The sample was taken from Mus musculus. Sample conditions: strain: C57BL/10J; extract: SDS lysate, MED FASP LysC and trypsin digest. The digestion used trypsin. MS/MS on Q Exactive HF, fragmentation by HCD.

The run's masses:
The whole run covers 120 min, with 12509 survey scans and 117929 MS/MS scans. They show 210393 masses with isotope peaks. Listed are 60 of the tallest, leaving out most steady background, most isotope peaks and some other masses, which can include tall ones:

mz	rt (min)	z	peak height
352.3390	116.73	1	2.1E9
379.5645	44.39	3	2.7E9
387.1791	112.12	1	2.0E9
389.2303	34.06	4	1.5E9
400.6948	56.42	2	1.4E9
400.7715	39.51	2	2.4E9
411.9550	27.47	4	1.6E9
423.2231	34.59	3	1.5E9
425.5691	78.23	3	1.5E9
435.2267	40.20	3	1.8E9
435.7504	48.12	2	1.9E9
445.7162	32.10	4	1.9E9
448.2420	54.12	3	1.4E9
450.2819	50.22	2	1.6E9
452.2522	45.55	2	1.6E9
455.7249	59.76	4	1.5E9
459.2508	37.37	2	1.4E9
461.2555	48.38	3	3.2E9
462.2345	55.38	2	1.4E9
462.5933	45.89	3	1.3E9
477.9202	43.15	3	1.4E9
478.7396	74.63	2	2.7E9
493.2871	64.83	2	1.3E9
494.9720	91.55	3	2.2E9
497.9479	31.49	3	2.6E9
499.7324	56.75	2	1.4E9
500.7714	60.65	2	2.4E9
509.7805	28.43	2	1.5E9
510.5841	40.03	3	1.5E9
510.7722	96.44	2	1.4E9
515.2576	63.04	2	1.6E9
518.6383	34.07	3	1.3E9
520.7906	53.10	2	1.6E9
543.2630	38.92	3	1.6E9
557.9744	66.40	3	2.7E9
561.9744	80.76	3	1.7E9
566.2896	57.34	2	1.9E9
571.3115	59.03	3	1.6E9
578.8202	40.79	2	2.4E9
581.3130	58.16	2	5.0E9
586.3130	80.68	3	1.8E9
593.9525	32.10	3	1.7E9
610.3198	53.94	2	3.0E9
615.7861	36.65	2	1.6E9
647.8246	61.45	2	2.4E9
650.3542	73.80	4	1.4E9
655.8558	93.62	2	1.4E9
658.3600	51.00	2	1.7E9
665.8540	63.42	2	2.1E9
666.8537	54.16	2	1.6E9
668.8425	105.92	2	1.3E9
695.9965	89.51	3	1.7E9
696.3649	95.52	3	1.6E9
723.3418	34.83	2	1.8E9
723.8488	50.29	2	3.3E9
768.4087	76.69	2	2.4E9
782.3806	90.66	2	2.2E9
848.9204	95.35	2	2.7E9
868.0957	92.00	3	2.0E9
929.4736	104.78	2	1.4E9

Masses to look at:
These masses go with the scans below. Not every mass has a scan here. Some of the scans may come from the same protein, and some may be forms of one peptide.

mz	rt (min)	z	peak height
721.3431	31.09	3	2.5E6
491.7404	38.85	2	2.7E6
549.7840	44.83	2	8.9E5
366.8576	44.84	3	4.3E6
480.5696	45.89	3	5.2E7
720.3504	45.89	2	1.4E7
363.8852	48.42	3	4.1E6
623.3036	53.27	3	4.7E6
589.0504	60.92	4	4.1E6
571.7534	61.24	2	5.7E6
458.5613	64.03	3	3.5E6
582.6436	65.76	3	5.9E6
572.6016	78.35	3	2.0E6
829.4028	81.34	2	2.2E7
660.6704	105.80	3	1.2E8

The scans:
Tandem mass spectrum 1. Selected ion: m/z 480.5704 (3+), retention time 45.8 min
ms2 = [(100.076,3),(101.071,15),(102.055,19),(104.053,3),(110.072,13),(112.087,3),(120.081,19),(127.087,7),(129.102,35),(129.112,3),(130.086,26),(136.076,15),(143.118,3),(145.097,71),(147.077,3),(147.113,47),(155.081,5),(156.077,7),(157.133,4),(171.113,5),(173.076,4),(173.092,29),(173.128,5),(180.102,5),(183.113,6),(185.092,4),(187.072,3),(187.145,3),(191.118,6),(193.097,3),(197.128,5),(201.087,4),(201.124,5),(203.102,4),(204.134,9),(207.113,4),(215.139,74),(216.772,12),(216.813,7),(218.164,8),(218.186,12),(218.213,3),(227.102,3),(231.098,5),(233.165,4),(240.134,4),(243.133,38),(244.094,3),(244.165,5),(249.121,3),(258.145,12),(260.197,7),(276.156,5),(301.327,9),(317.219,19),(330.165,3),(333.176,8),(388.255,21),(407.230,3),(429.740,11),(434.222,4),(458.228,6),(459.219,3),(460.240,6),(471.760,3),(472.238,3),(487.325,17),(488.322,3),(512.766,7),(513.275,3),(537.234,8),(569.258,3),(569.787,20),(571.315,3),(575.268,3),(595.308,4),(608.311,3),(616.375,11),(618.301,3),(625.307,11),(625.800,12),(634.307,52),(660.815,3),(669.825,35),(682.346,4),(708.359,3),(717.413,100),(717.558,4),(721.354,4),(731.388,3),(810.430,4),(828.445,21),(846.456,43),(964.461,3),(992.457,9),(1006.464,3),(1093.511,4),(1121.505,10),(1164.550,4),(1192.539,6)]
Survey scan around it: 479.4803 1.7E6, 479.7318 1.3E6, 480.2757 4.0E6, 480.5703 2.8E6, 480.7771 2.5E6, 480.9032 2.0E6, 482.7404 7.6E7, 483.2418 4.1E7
Assignment: TAENFRALCTGEK (prob. 99%)
Fragment annotation:
ion	m/z
Imm-E	102.055
Imm-R-NH3	112.087
Imm-F	120.081
y1-H2O	129.102
Imm-R	129.112
y1-NH3	130.086
a2	145.097
y1	147.113
b2-H2O	155.081
b2	173.092
y2-H2O	258.145
y2	276.156
y3	333.176
y4	434.222
y9 2+	512.766
y5	537.234
y10 2+	569.787
y11-H2O 2+	625.307
y11-NH3 2+	625.800
y11 2+	634.307
y12-H2O 2+	660.815
y12 2+	669.825
y7	721.354
b11	1164.550

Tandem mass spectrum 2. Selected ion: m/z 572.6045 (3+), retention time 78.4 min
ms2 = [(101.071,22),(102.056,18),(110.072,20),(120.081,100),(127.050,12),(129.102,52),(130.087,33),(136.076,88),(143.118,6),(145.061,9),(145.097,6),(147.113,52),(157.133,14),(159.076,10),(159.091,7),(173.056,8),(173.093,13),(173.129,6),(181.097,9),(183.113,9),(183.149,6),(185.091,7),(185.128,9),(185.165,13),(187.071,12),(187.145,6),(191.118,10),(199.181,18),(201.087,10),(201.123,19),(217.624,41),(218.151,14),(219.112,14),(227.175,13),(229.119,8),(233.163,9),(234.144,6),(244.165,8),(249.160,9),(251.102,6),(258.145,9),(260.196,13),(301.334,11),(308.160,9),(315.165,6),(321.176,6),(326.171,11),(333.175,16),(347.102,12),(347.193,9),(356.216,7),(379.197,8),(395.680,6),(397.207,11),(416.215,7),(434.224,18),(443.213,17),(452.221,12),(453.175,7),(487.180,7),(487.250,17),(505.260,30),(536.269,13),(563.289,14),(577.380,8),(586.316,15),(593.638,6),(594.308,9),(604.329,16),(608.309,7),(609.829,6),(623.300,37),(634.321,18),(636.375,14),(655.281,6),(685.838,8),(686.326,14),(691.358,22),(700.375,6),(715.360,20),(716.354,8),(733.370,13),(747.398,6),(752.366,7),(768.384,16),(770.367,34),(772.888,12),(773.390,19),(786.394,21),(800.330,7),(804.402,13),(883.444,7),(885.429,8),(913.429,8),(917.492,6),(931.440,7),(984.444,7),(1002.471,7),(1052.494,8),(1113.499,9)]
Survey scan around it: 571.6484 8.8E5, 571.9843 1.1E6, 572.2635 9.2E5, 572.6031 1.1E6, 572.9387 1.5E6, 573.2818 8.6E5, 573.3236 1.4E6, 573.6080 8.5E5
Assignment: SGQSALCDALFSSQSSK (prob. 90%)
Fragment annotation:
ion	m/z
Imm-Q	101.071
Imm-F	120.081
b2-H2O	127.050
y1-H2O	129.102
y1-NH3	130.087
b2	145.061
y1	147.113
y2	234.144
y3	321.176
y5	536.269
y6	623.300
y7	770.367
y8	883.444
y10-NH3	1052.494

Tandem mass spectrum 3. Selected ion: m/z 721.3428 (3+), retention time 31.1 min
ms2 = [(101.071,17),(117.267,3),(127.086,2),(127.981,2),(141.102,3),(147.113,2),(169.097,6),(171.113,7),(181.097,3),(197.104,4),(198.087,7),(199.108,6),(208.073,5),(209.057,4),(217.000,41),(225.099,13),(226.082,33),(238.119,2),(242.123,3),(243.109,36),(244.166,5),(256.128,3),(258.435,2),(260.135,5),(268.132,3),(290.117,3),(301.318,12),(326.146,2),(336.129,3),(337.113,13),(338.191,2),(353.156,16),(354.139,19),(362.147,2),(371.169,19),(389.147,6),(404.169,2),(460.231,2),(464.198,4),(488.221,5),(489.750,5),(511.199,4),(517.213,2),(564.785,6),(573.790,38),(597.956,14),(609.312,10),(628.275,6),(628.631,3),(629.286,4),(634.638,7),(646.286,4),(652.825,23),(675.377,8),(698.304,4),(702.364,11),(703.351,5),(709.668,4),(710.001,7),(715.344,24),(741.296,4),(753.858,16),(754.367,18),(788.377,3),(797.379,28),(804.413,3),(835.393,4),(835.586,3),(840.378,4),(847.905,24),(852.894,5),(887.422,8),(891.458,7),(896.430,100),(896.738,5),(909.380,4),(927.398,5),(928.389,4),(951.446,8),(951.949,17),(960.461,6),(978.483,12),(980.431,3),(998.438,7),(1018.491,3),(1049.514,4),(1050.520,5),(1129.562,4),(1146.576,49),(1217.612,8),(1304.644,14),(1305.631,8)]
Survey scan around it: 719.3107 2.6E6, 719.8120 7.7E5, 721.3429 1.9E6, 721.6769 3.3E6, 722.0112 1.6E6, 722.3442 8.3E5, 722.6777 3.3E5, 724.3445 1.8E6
Assignment: QNQPTSCVSAPASSETSRSPK (prob. 99%)
Fragment annotation:
ion	m/z
a1	101.071
internal AP-CO	141.102
y1	147.113
internal AP	169.097
internal PT-CO	171.113
internal PT-H2O	181.097
internal PT	199.108
b2-H2O	225.099
b2-NH3	226.082
internal SAP-H2O	238.119
b2	243.109
y2	244.166
internal SAP	256.128
internal SCV	290.117
y6 2+	338.191
b3-H2O	353.156
b3-NH3	354.139
b3	371.169
internal PTSC	389.147
internal PTSCV	488.221
y9 2+	489.750
y11-H2O 2+	564.785
y11 2+	573.790
y18 3+	597.956
y12 2+	609.312
y13 2+	652.825
y6	675.377
y14 2+	702.364
precursor-H2O 3+	715.344
b7-H2O	741.296
y15 2+	753.858
y15 2+ isotope	754.367
y16-H2O 2+	788.377
y16 2+	797.379
y7	804.413
y17 2+	847.905
y18-H2O 2+	887.422
y8	891.458
y18 2+	896.430
b9-H2O	927.398
b9-NH3	928.389
y19-H2O 2+	951.446
y19-NH3 2+	951.949
y19 2+	960.461
y9	978.483
b10-H2O	998.438
y10	1049.514
y10 isotope	1050.520
y11	1146.576
y12	1217.612
y13	1304.644

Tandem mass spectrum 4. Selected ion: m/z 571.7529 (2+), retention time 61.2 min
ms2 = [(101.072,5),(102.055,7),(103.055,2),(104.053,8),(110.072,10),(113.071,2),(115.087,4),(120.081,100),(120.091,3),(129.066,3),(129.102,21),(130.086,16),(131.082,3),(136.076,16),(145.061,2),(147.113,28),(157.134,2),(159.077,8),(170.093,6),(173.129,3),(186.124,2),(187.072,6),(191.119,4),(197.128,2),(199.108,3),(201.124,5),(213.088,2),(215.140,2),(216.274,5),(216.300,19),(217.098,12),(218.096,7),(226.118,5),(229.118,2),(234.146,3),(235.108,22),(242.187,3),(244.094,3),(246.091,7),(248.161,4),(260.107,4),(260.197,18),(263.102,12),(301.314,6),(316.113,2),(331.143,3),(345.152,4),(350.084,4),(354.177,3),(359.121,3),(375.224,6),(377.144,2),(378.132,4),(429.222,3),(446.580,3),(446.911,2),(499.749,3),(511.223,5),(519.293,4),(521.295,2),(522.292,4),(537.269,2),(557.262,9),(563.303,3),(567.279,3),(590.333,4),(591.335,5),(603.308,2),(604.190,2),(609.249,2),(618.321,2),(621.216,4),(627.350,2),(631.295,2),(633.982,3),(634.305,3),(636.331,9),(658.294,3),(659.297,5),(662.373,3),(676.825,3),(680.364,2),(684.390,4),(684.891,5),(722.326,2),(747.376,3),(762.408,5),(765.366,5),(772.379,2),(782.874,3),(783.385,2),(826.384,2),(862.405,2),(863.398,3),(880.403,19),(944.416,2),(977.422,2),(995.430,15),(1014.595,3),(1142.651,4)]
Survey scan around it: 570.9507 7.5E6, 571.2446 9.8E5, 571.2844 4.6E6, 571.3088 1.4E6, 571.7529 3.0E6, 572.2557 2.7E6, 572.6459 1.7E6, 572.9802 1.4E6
Assignment: FDDENFDLK (prob. 99%)
Fragment annotation:
ion	m/z
Imm-E	102.055
Imm-F	120.081
y1-H2O	129.102
y1-NH3	130.086
y1	147.113
internal DL-CO	201.124
internal DL	229.118
a2	235.108
y2-H2O	242.187
internal EN	244.094
y2	260.197
b2	263.102
internal DEN	359.121
y3	375.224
internal NFD	377.144
b3	378.132
y4	522.292
b5-NH3	604.190
y5-H2O	618.321
b5	621.216
y5	636.331
y7	880.403
y8-H2O	977.422
y8	995.430

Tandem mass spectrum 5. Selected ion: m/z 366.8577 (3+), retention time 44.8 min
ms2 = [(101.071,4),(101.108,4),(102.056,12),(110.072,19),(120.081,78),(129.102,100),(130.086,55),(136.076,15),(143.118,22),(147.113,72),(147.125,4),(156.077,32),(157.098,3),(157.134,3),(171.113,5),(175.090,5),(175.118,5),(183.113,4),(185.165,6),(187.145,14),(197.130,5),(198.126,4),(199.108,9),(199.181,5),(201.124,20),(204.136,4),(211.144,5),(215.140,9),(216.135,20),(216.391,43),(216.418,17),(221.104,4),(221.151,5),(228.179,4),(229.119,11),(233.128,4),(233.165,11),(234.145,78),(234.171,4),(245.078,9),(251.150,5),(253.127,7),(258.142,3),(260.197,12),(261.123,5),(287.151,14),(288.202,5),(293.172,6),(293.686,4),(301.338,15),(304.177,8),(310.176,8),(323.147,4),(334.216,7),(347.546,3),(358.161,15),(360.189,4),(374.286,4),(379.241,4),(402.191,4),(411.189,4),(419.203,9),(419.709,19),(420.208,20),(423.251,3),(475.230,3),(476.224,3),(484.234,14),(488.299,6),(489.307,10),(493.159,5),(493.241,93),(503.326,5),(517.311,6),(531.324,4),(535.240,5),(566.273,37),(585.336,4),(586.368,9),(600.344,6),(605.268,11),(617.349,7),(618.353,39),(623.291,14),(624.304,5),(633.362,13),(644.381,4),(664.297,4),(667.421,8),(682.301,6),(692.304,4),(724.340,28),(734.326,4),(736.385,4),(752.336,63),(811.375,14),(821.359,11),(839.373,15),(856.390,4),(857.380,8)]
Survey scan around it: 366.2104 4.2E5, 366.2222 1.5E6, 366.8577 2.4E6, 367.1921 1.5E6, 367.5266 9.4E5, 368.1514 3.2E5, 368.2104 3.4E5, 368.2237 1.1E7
Assignment: LFRFDGESK (prob. 99%)
Fragment annotation:
ion	m/z
Imm-K	101.108
Imm-E	102.056
Imm-F	120.081
y1-H2O	129.102
y1-NH3	130.086
y1	147.113
y2-H2O	216.135
a2	233.165
y2	234.145
y4-H2O	402.191
y7-NH3 2+	411.189
internal RFD	419.203
y7 2+	419.709
y4	420.208
internal RFDG	476.224
y8-H2O 2+	484.234
y8 2+	493.241
y5	535.240
internal FRFD	566.273
y6-H2O	664.297
y6	682.301
b6	736.385

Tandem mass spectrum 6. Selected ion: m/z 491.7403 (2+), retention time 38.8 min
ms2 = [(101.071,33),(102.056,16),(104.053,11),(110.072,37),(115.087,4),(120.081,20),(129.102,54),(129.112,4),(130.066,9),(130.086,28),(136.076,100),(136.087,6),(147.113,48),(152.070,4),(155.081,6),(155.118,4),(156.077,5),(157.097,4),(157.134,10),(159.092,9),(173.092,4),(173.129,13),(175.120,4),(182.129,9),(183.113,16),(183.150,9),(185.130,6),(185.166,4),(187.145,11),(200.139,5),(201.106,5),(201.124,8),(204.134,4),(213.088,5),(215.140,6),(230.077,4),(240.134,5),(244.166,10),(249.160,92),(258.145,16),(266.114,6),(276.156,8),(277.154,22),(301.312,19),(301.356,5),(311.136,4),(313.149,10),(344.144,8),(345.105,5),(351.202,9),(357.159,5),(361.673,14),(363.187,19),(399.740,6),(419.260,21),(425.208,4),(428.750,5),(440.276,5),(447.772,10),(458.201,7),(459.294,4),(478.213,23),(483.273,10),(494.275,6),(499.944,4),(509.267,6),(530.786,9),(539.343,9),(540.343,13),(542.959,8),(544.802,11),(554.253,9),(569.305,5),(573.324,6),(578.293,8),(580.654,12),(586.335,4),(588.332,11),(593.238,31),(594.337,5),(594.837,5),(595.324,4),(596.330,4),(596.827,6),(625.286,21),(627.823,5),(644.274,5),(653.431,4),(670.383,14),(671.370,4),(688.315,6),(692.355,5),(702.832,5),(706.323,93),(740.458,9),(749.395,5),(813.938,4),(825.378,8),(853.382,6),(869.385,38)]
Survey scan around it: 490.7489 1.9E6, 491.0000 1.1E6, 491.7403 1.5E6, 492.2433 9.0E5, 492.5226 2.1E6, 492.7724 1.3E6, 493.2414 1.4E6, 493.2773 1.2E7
Assignment: LYLDDSEK (prob. 99%)
Fragment annotation:
ion	m/z
Imm-E	102.056
y1-H2O	129.102
y1-NH3	130.086
Imm-Y	136.076
y1	147.113
a2	249.160
y2-H2O	258.145
y2	276.156
b2	277.154
internal LDD	344.144
y3	363.187
y4	478.213
y5	593.238
y6-H2O	688.315
y6	706.323
y7	869.385

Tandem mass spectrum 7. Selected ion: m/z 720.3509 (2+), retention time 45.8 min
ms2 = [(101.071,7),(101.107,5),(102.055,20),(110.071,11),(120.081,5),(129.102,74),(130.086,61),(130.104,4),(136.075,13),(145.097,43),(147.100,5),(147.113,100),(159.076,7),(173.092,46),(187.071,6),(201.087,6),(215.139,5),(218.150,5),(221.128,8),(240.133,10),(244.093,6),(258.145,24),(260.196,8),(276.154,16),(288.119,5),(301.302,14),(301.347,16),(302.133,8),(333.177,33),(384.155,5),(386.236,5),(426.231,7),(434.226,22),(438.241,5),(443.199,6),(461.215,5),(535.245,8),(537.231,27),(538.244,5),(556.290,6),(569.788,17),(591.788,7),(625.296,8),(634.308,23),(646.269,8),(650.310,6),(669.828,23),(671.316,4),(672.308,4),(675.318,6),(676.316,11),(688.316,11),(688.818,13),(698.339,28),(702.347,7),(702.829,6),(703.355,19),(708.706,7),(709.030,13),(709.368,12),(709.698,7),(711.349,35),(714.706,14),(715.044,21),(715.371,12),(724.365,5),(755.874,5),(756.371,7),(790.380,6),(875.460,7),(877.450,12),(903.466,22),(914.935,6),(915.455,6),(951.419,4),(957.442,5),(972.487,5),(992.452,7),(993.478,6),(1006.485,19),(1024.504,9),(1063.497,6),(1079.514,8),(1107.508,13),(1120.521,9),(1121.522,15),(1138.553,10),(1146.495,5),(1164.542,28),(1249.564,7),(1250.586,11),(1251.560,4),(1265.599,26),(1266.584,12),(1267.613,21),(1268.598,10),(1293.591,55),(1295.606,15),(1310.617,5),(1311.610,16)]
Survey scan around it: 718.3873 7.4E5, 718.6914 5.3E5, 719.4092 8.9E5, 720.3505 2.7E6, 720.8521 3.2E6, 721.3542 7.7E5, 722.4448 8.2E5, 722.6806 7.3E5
The same neutral mass as scan 1, in a different charge state and at about the same time. Shared peaks include that scan's y1, y2, y3, y4, y5, y10 2+, y11 2+ and y12 2+.
Assignment: TAENFRALCTGEK (prob. 99%)
Fragment annotation:
ion	m/z
Imm-K	101.107
Imm-E	102.055
Imm-F	120.081
y1-H2O	129.102
y1-NH3	130.086
y1-H2O isotope	130.104
a2	145.097
y1	147.113
internal TG	159.076
b2	173.092
internal GE	187.071
internal AE	201.087
internal EN	244.093
y2-H2O	258.145
y2	276.154
internal TGE	288.119
b3	302.133
y3	333.177
y4	434.226
y5	537.231
y10 2+	569.788
y11-H2O 2+	625.296
y11 2+	634.308
y6	650.310
y12 2+	669.828
y7-H2O	703.355
precursor-H2O 2+	711.349
b7	790.380
y8	877.450
b8	903.466
b9	1006.485
b10	1107.508
y10-NH3	1121.522
y10	1138.553
b11	1164.542
y11-NH3	1250.586
a12	1265.599
y11	1267.613
b12	1293.591

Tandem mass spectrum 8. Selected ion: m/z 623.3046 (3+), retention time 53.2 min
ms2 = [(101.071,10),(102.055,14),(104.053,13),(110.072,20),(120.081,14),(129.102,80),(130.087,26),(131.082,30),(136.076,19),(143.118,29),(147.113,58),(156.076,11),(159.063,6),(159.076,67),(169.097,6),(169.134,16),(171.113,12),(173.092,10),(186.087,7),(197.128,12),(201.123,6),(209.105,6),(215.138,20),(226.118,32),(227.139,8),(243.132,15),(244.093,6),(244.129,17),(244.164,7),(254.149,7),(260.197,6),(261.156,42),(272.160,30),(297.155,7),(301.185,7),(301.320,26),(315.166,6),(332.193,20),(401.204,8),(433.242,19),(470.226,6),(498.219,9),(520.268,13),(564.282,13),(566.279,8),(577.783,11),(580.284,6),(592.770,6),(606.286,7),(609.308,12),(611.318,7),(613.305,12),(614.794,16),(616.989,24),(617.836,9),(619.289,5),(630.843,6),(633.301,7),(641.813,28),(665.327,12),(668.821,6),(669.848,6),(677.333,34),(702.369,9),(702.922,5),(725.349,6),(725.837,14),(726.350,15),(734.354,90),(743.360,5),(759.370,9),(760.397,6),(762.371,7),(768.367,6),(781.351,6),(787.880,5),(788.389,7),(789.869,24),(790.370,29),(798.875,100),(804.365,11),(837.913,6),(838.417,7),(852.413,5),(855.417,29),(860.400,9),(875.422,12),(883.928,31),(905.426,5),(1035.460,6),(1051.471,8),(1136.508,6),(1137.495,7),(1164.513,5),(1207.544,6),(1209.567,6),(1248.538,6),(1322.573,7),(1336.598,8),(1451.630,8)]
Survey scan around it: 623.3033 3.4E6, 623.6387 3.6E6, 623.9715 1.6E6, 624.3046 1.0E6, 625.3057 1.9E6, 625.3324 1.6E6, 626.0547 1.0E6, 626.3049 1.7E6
Assignment: TGLENAQDRFATMTANK (prob. 99%)
Fragment annotation:
ion	m/z
Imm-Q	101.071
Imm-E	102.055
Imm-M	104.053
Imm-F	120.081
y1-H2O	129.102
y1-NH3	130.087
y2 2+	131.082
internal GL-CO	143.118
y1	147.113
b2	159.076
internal GL	171.113
internal AT	173.092
internal NA	186.087
internal LE-CO	215.138
internal LE	243.132
internal EN	244.093
y2-NH3	244.129
a3	244.164
b3-H2O	254.149
y2	261.156
b3	272.160
y3-NH3	315.166
y3	332.193
b4	401.204
y4	433.242
b5-NH3	498.219
y9 2+	520.268
y5	564.282
y10 2+	577.783
y11-NH3 2+	633.301
y11 2+	641.813
y6	665.327
y12-NH3 2+	668.821
y12 2+	677.333
y13-H2O 2+	725.349
y13-NH3 2+	725.837
y13 2+	734.354
y14-H2O 2+	789.869
y14-H2O 2+ isotope	790.370
y14 2+	798.875
y15 2+	855.417
y16-NH3 2+	875.422
y16 2+	883.928

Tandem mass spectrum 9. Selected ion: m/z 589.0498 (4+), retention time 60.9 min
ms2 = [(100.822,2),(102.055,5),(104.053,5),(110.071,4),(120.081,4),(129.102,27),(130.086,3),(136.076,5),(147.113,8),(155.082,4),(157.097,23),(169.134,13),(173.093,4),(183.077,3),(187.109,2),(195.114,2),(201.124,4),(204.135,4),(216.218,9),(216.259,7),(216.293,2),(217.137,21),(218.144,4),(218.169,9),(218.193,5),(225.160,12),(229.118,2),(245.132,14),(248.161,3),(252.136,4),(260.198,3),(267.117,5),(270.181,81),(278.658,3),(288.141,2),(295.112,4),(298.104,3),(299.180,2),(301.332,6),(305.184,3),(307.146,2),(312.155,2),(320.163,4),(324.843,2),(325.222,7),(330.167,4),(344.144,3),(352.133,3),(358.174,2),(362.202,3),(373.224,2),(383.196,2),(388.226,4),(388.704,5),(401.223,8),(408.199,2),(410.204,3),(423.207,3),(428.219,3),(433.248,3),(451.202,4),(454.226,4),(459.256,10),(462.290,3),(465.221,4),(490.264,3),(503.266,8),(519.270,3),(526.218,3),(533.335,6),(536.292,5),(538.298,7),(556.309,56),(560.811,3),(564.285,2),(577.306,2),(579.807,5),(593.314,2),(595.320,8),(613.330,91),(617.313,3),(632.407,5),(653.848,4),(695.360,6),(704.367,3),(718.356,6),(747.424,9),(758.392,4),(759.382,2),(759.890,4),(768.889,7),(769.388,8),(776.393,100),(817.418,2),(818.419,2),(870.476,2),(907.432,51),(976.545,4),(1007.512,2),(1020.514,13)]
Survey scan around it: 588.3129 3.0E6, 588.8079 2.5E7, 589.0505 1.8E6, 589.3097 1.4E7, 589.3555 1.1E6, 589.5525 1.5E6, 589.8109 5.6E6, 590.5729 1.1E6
Assignment: VTDRVGIEHIGETEVTNPVGCK (prob. 90%)
Fragment annotation:
ion	m/z
Imm-E	102.055
Imm-H	110.071
y1-H2O	129.102
y1-NH3	130.086
y1	147.113
b2	201.124
y5 2+	252.136
y3	307.146
y9-NH3 2+	465.221
y5	503.266
b10 2+	560.811
y21 4+	564.285
y6	617.313
b12 2+	653.848
b13-H2O 2+	695.360
b13 2+	704.367
y7	718.356
b14-H2O 2+	759.890
b14 2+	768.889
b14 2+ isotope	769.388
y8	817.418
b15 2+	818.419
b8	870.476
b9	1007.512

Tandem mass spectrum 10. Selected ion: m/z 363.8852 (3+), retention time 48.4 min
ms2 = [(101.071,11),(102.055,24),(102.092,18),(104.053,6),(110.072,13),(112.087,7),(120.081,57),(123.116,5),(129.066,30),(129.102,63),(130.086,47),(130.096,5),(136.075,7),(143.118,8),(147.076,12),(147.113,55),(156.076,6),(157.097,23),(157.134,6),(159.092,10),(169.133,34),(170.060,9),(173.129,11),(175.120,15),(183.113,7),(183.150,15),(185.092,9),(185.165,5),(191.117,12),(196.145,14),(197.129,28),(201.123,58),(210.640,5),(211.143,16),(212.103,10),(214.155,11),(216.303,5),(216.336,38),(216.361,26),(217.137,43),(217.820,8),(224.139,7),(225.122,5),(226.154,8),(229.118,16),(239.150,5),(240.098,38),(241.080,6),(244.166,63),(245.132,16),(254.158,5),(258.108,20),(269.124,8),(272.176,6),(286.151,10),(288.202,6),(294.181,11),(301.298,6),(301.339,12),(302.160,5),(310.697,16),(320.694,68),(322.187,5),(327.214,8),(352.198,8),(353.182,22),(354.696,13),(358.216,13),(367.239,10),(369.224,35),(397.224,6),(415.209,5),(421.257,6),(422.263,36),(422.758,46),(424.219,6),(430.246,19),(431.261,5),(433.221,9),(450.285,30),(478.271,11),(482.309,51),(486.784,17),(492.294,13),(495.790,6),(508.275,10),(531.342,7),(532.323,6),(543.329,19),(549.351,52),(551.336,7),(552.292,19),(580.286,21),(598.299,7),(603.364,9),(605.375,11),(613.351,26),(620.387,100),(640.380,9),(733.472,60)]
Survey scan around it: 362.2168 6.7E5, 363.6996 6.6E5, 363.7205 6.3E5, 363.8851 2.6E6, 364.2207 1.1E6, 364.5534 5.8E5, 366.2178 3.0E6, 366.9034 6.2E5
Assignment: VEQLAVRFK (prob. 99%)
Fragment annotation:
ion	m/z
Imm-Q	101.071
Imm-E	102.055
Imm-R-NH3	112.087
Imm-F	120.081
y1-H2O	129.102
y1-NH3	130.086
y1	147.113
a2	201.123
b2	229.118
y2	294.181
y5 2+	310.697
internal AVR	327.214
y6 2+	367.239
y7-NH3 2+	422.758
y3	450.285
y8-H2O 2+	486.784
y8 2+	495.790
y4-H2O	531.342
y4-NH3	532.323
y4	549.351
y5-NH3	603.364
y5	620.387
y6	733.472

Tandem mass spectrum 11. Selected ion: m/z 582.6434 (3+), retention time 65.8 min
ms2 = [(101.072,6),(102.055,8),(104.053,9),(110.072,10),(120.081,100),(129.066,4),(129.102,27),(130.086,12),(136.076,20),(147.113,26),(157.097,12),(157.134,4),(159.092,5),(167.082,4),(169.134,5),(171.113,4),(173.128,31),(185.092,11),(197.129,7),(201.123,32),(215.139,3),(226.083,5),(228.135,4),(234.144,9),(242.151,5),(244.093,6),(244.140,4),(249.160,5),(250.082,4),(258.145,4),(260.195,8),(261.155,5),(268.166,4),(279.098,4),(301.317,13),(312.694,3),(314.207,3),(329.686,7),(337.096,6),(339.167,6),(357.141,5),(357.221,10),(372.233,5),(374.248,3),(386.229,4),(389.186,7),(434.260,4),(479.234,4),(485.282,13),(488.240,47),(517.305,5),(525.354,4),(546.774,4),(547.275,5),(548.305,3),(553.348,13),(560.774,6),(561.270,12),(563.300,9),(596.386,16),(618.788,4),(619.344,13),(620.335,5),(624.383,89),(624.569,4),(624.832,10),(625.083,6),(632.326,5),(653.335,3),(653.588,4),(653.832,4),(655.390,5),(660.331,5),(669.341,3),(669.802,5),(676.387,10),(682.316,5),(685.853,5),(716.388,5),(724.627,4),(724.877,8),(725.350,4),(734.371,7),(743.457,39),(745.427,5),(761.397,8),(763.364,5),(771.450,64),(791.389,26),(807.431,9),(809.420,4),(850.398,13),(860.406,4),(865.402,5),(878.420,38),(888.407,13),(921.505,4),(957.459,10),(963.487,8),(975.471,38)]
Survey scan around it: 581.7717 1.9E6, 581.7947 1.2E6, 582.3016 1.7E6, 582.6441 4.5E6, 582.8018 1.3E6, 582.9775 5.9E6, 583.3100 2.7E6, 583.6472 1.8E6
Assignment: not identified

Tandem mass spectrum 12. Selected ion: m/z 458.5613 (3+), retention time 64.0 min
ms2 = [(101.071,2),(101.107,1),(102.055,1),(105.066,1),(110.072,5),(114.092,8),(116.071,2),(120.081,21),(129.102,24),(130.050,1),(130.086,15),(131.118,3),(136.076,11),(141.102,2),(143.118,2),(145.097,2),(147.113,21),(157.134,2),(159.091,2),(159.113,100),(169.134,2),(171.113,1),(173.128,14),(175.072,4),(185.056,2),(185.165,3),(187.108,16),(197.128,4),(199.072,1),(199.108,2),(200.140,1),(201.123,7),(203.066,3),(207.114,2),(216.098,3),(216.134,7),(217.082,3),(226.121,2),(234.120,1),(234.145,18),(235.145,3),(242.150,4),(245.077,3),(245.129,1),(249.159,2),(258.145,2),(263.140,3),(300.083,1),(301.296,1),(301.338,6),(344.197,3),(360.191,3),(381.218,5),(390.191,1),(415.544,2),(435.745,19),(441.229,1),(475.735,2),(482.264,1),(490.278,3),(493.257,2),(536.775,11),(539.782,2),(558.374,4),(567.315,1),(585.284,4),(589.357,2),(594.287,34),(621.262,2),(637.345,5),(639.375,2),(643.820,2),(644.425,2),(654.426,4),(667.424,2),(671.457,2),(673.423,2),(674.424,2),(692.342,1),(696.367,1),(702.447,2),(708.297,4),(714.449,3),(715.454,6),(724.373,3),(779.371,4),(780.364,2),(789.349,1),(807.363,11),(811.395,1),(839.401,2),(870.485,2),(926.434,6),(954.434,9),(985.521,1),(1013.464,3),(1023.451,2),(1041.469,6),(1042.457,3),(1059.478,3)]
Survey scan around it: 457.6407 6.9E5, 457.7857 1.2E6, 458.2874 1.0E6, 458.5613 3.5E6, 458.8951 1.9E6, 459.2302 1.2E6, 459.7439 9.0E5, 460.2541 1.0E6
Assignment: SVDSDFRSVFSK (prob. 99%)
Fragment annotation:
ion	m/z
Imm-K	101.107
Imm-F	120.081
y1-H2O	129.102
y1-NH3	130.086
y1	147.113
a2	159.113
internal DS-CO	175.072
internal DS-H2O	185.056
b2	187.108
internal DS	203.066
y2-H2O	216.134
y2	234.145
y3	381.218
y7 2+	435.745
internal FRSV	490.278
y8 2+	493.257
y9 2+	536.775
y5	567.315
y10-H2O 2+	585.284
y10 2+	594.287
y11 2+	643.820
a7	779.371
b7-H2O	789.349
b7	807.363
y7	870.485
y8	985.521

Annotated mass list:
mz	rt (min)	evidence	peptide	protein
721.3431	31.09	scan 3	QNQPTSCVSAPASSETSRSPK	Ranbp2
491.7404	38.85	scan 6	LYLDDSEK	Ranbp2
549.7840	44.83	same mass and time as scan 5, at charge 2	LFRFDGESK	Ranbp2
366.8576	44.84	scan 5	LFRFDGESK	Ranbp2
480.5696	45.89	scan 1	TAENFRALCTGEK	Ranbp2 (or a close relative)
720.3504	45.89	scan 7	TAENFRALCTGEK	Ranbp2 (or a close relative)
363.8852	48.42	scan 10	VEQLAVRFK	Ranbp2
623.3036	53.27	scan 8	TGLENAQDRFATMTANK	Ranbp2
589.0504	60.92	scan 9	VTDRVGIEHIGETEVTNPVGCK	Ranbp2
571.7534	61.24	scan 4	FDDENFDLK	Ranbp2
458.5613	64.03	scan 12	SVDSDFRSVFSK	Ranbp2
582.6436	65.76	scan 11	not assigned	-
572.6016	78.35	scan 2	SGQSALCDALFSSQSSK	Ranbp2
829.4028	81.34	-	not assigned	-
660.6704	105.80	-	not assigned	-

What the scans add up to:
- Scans 1, 2, 3, 4, 5, 6, 7, 8, 9, 10 and 12: 10 peptides of E3 SUMO-protein ligase RanBP2 (Ranbp2, Q9ERU9). These scans cover residues 380-396, 1195-1203, 1394-1410, 1457-1468, 1587-1607, 2525-2532, 2606-2627, 2846-2854, 2921-2933 and 2972-2980 of its 3053 residues. 1 of the peptides could also come from a close relative.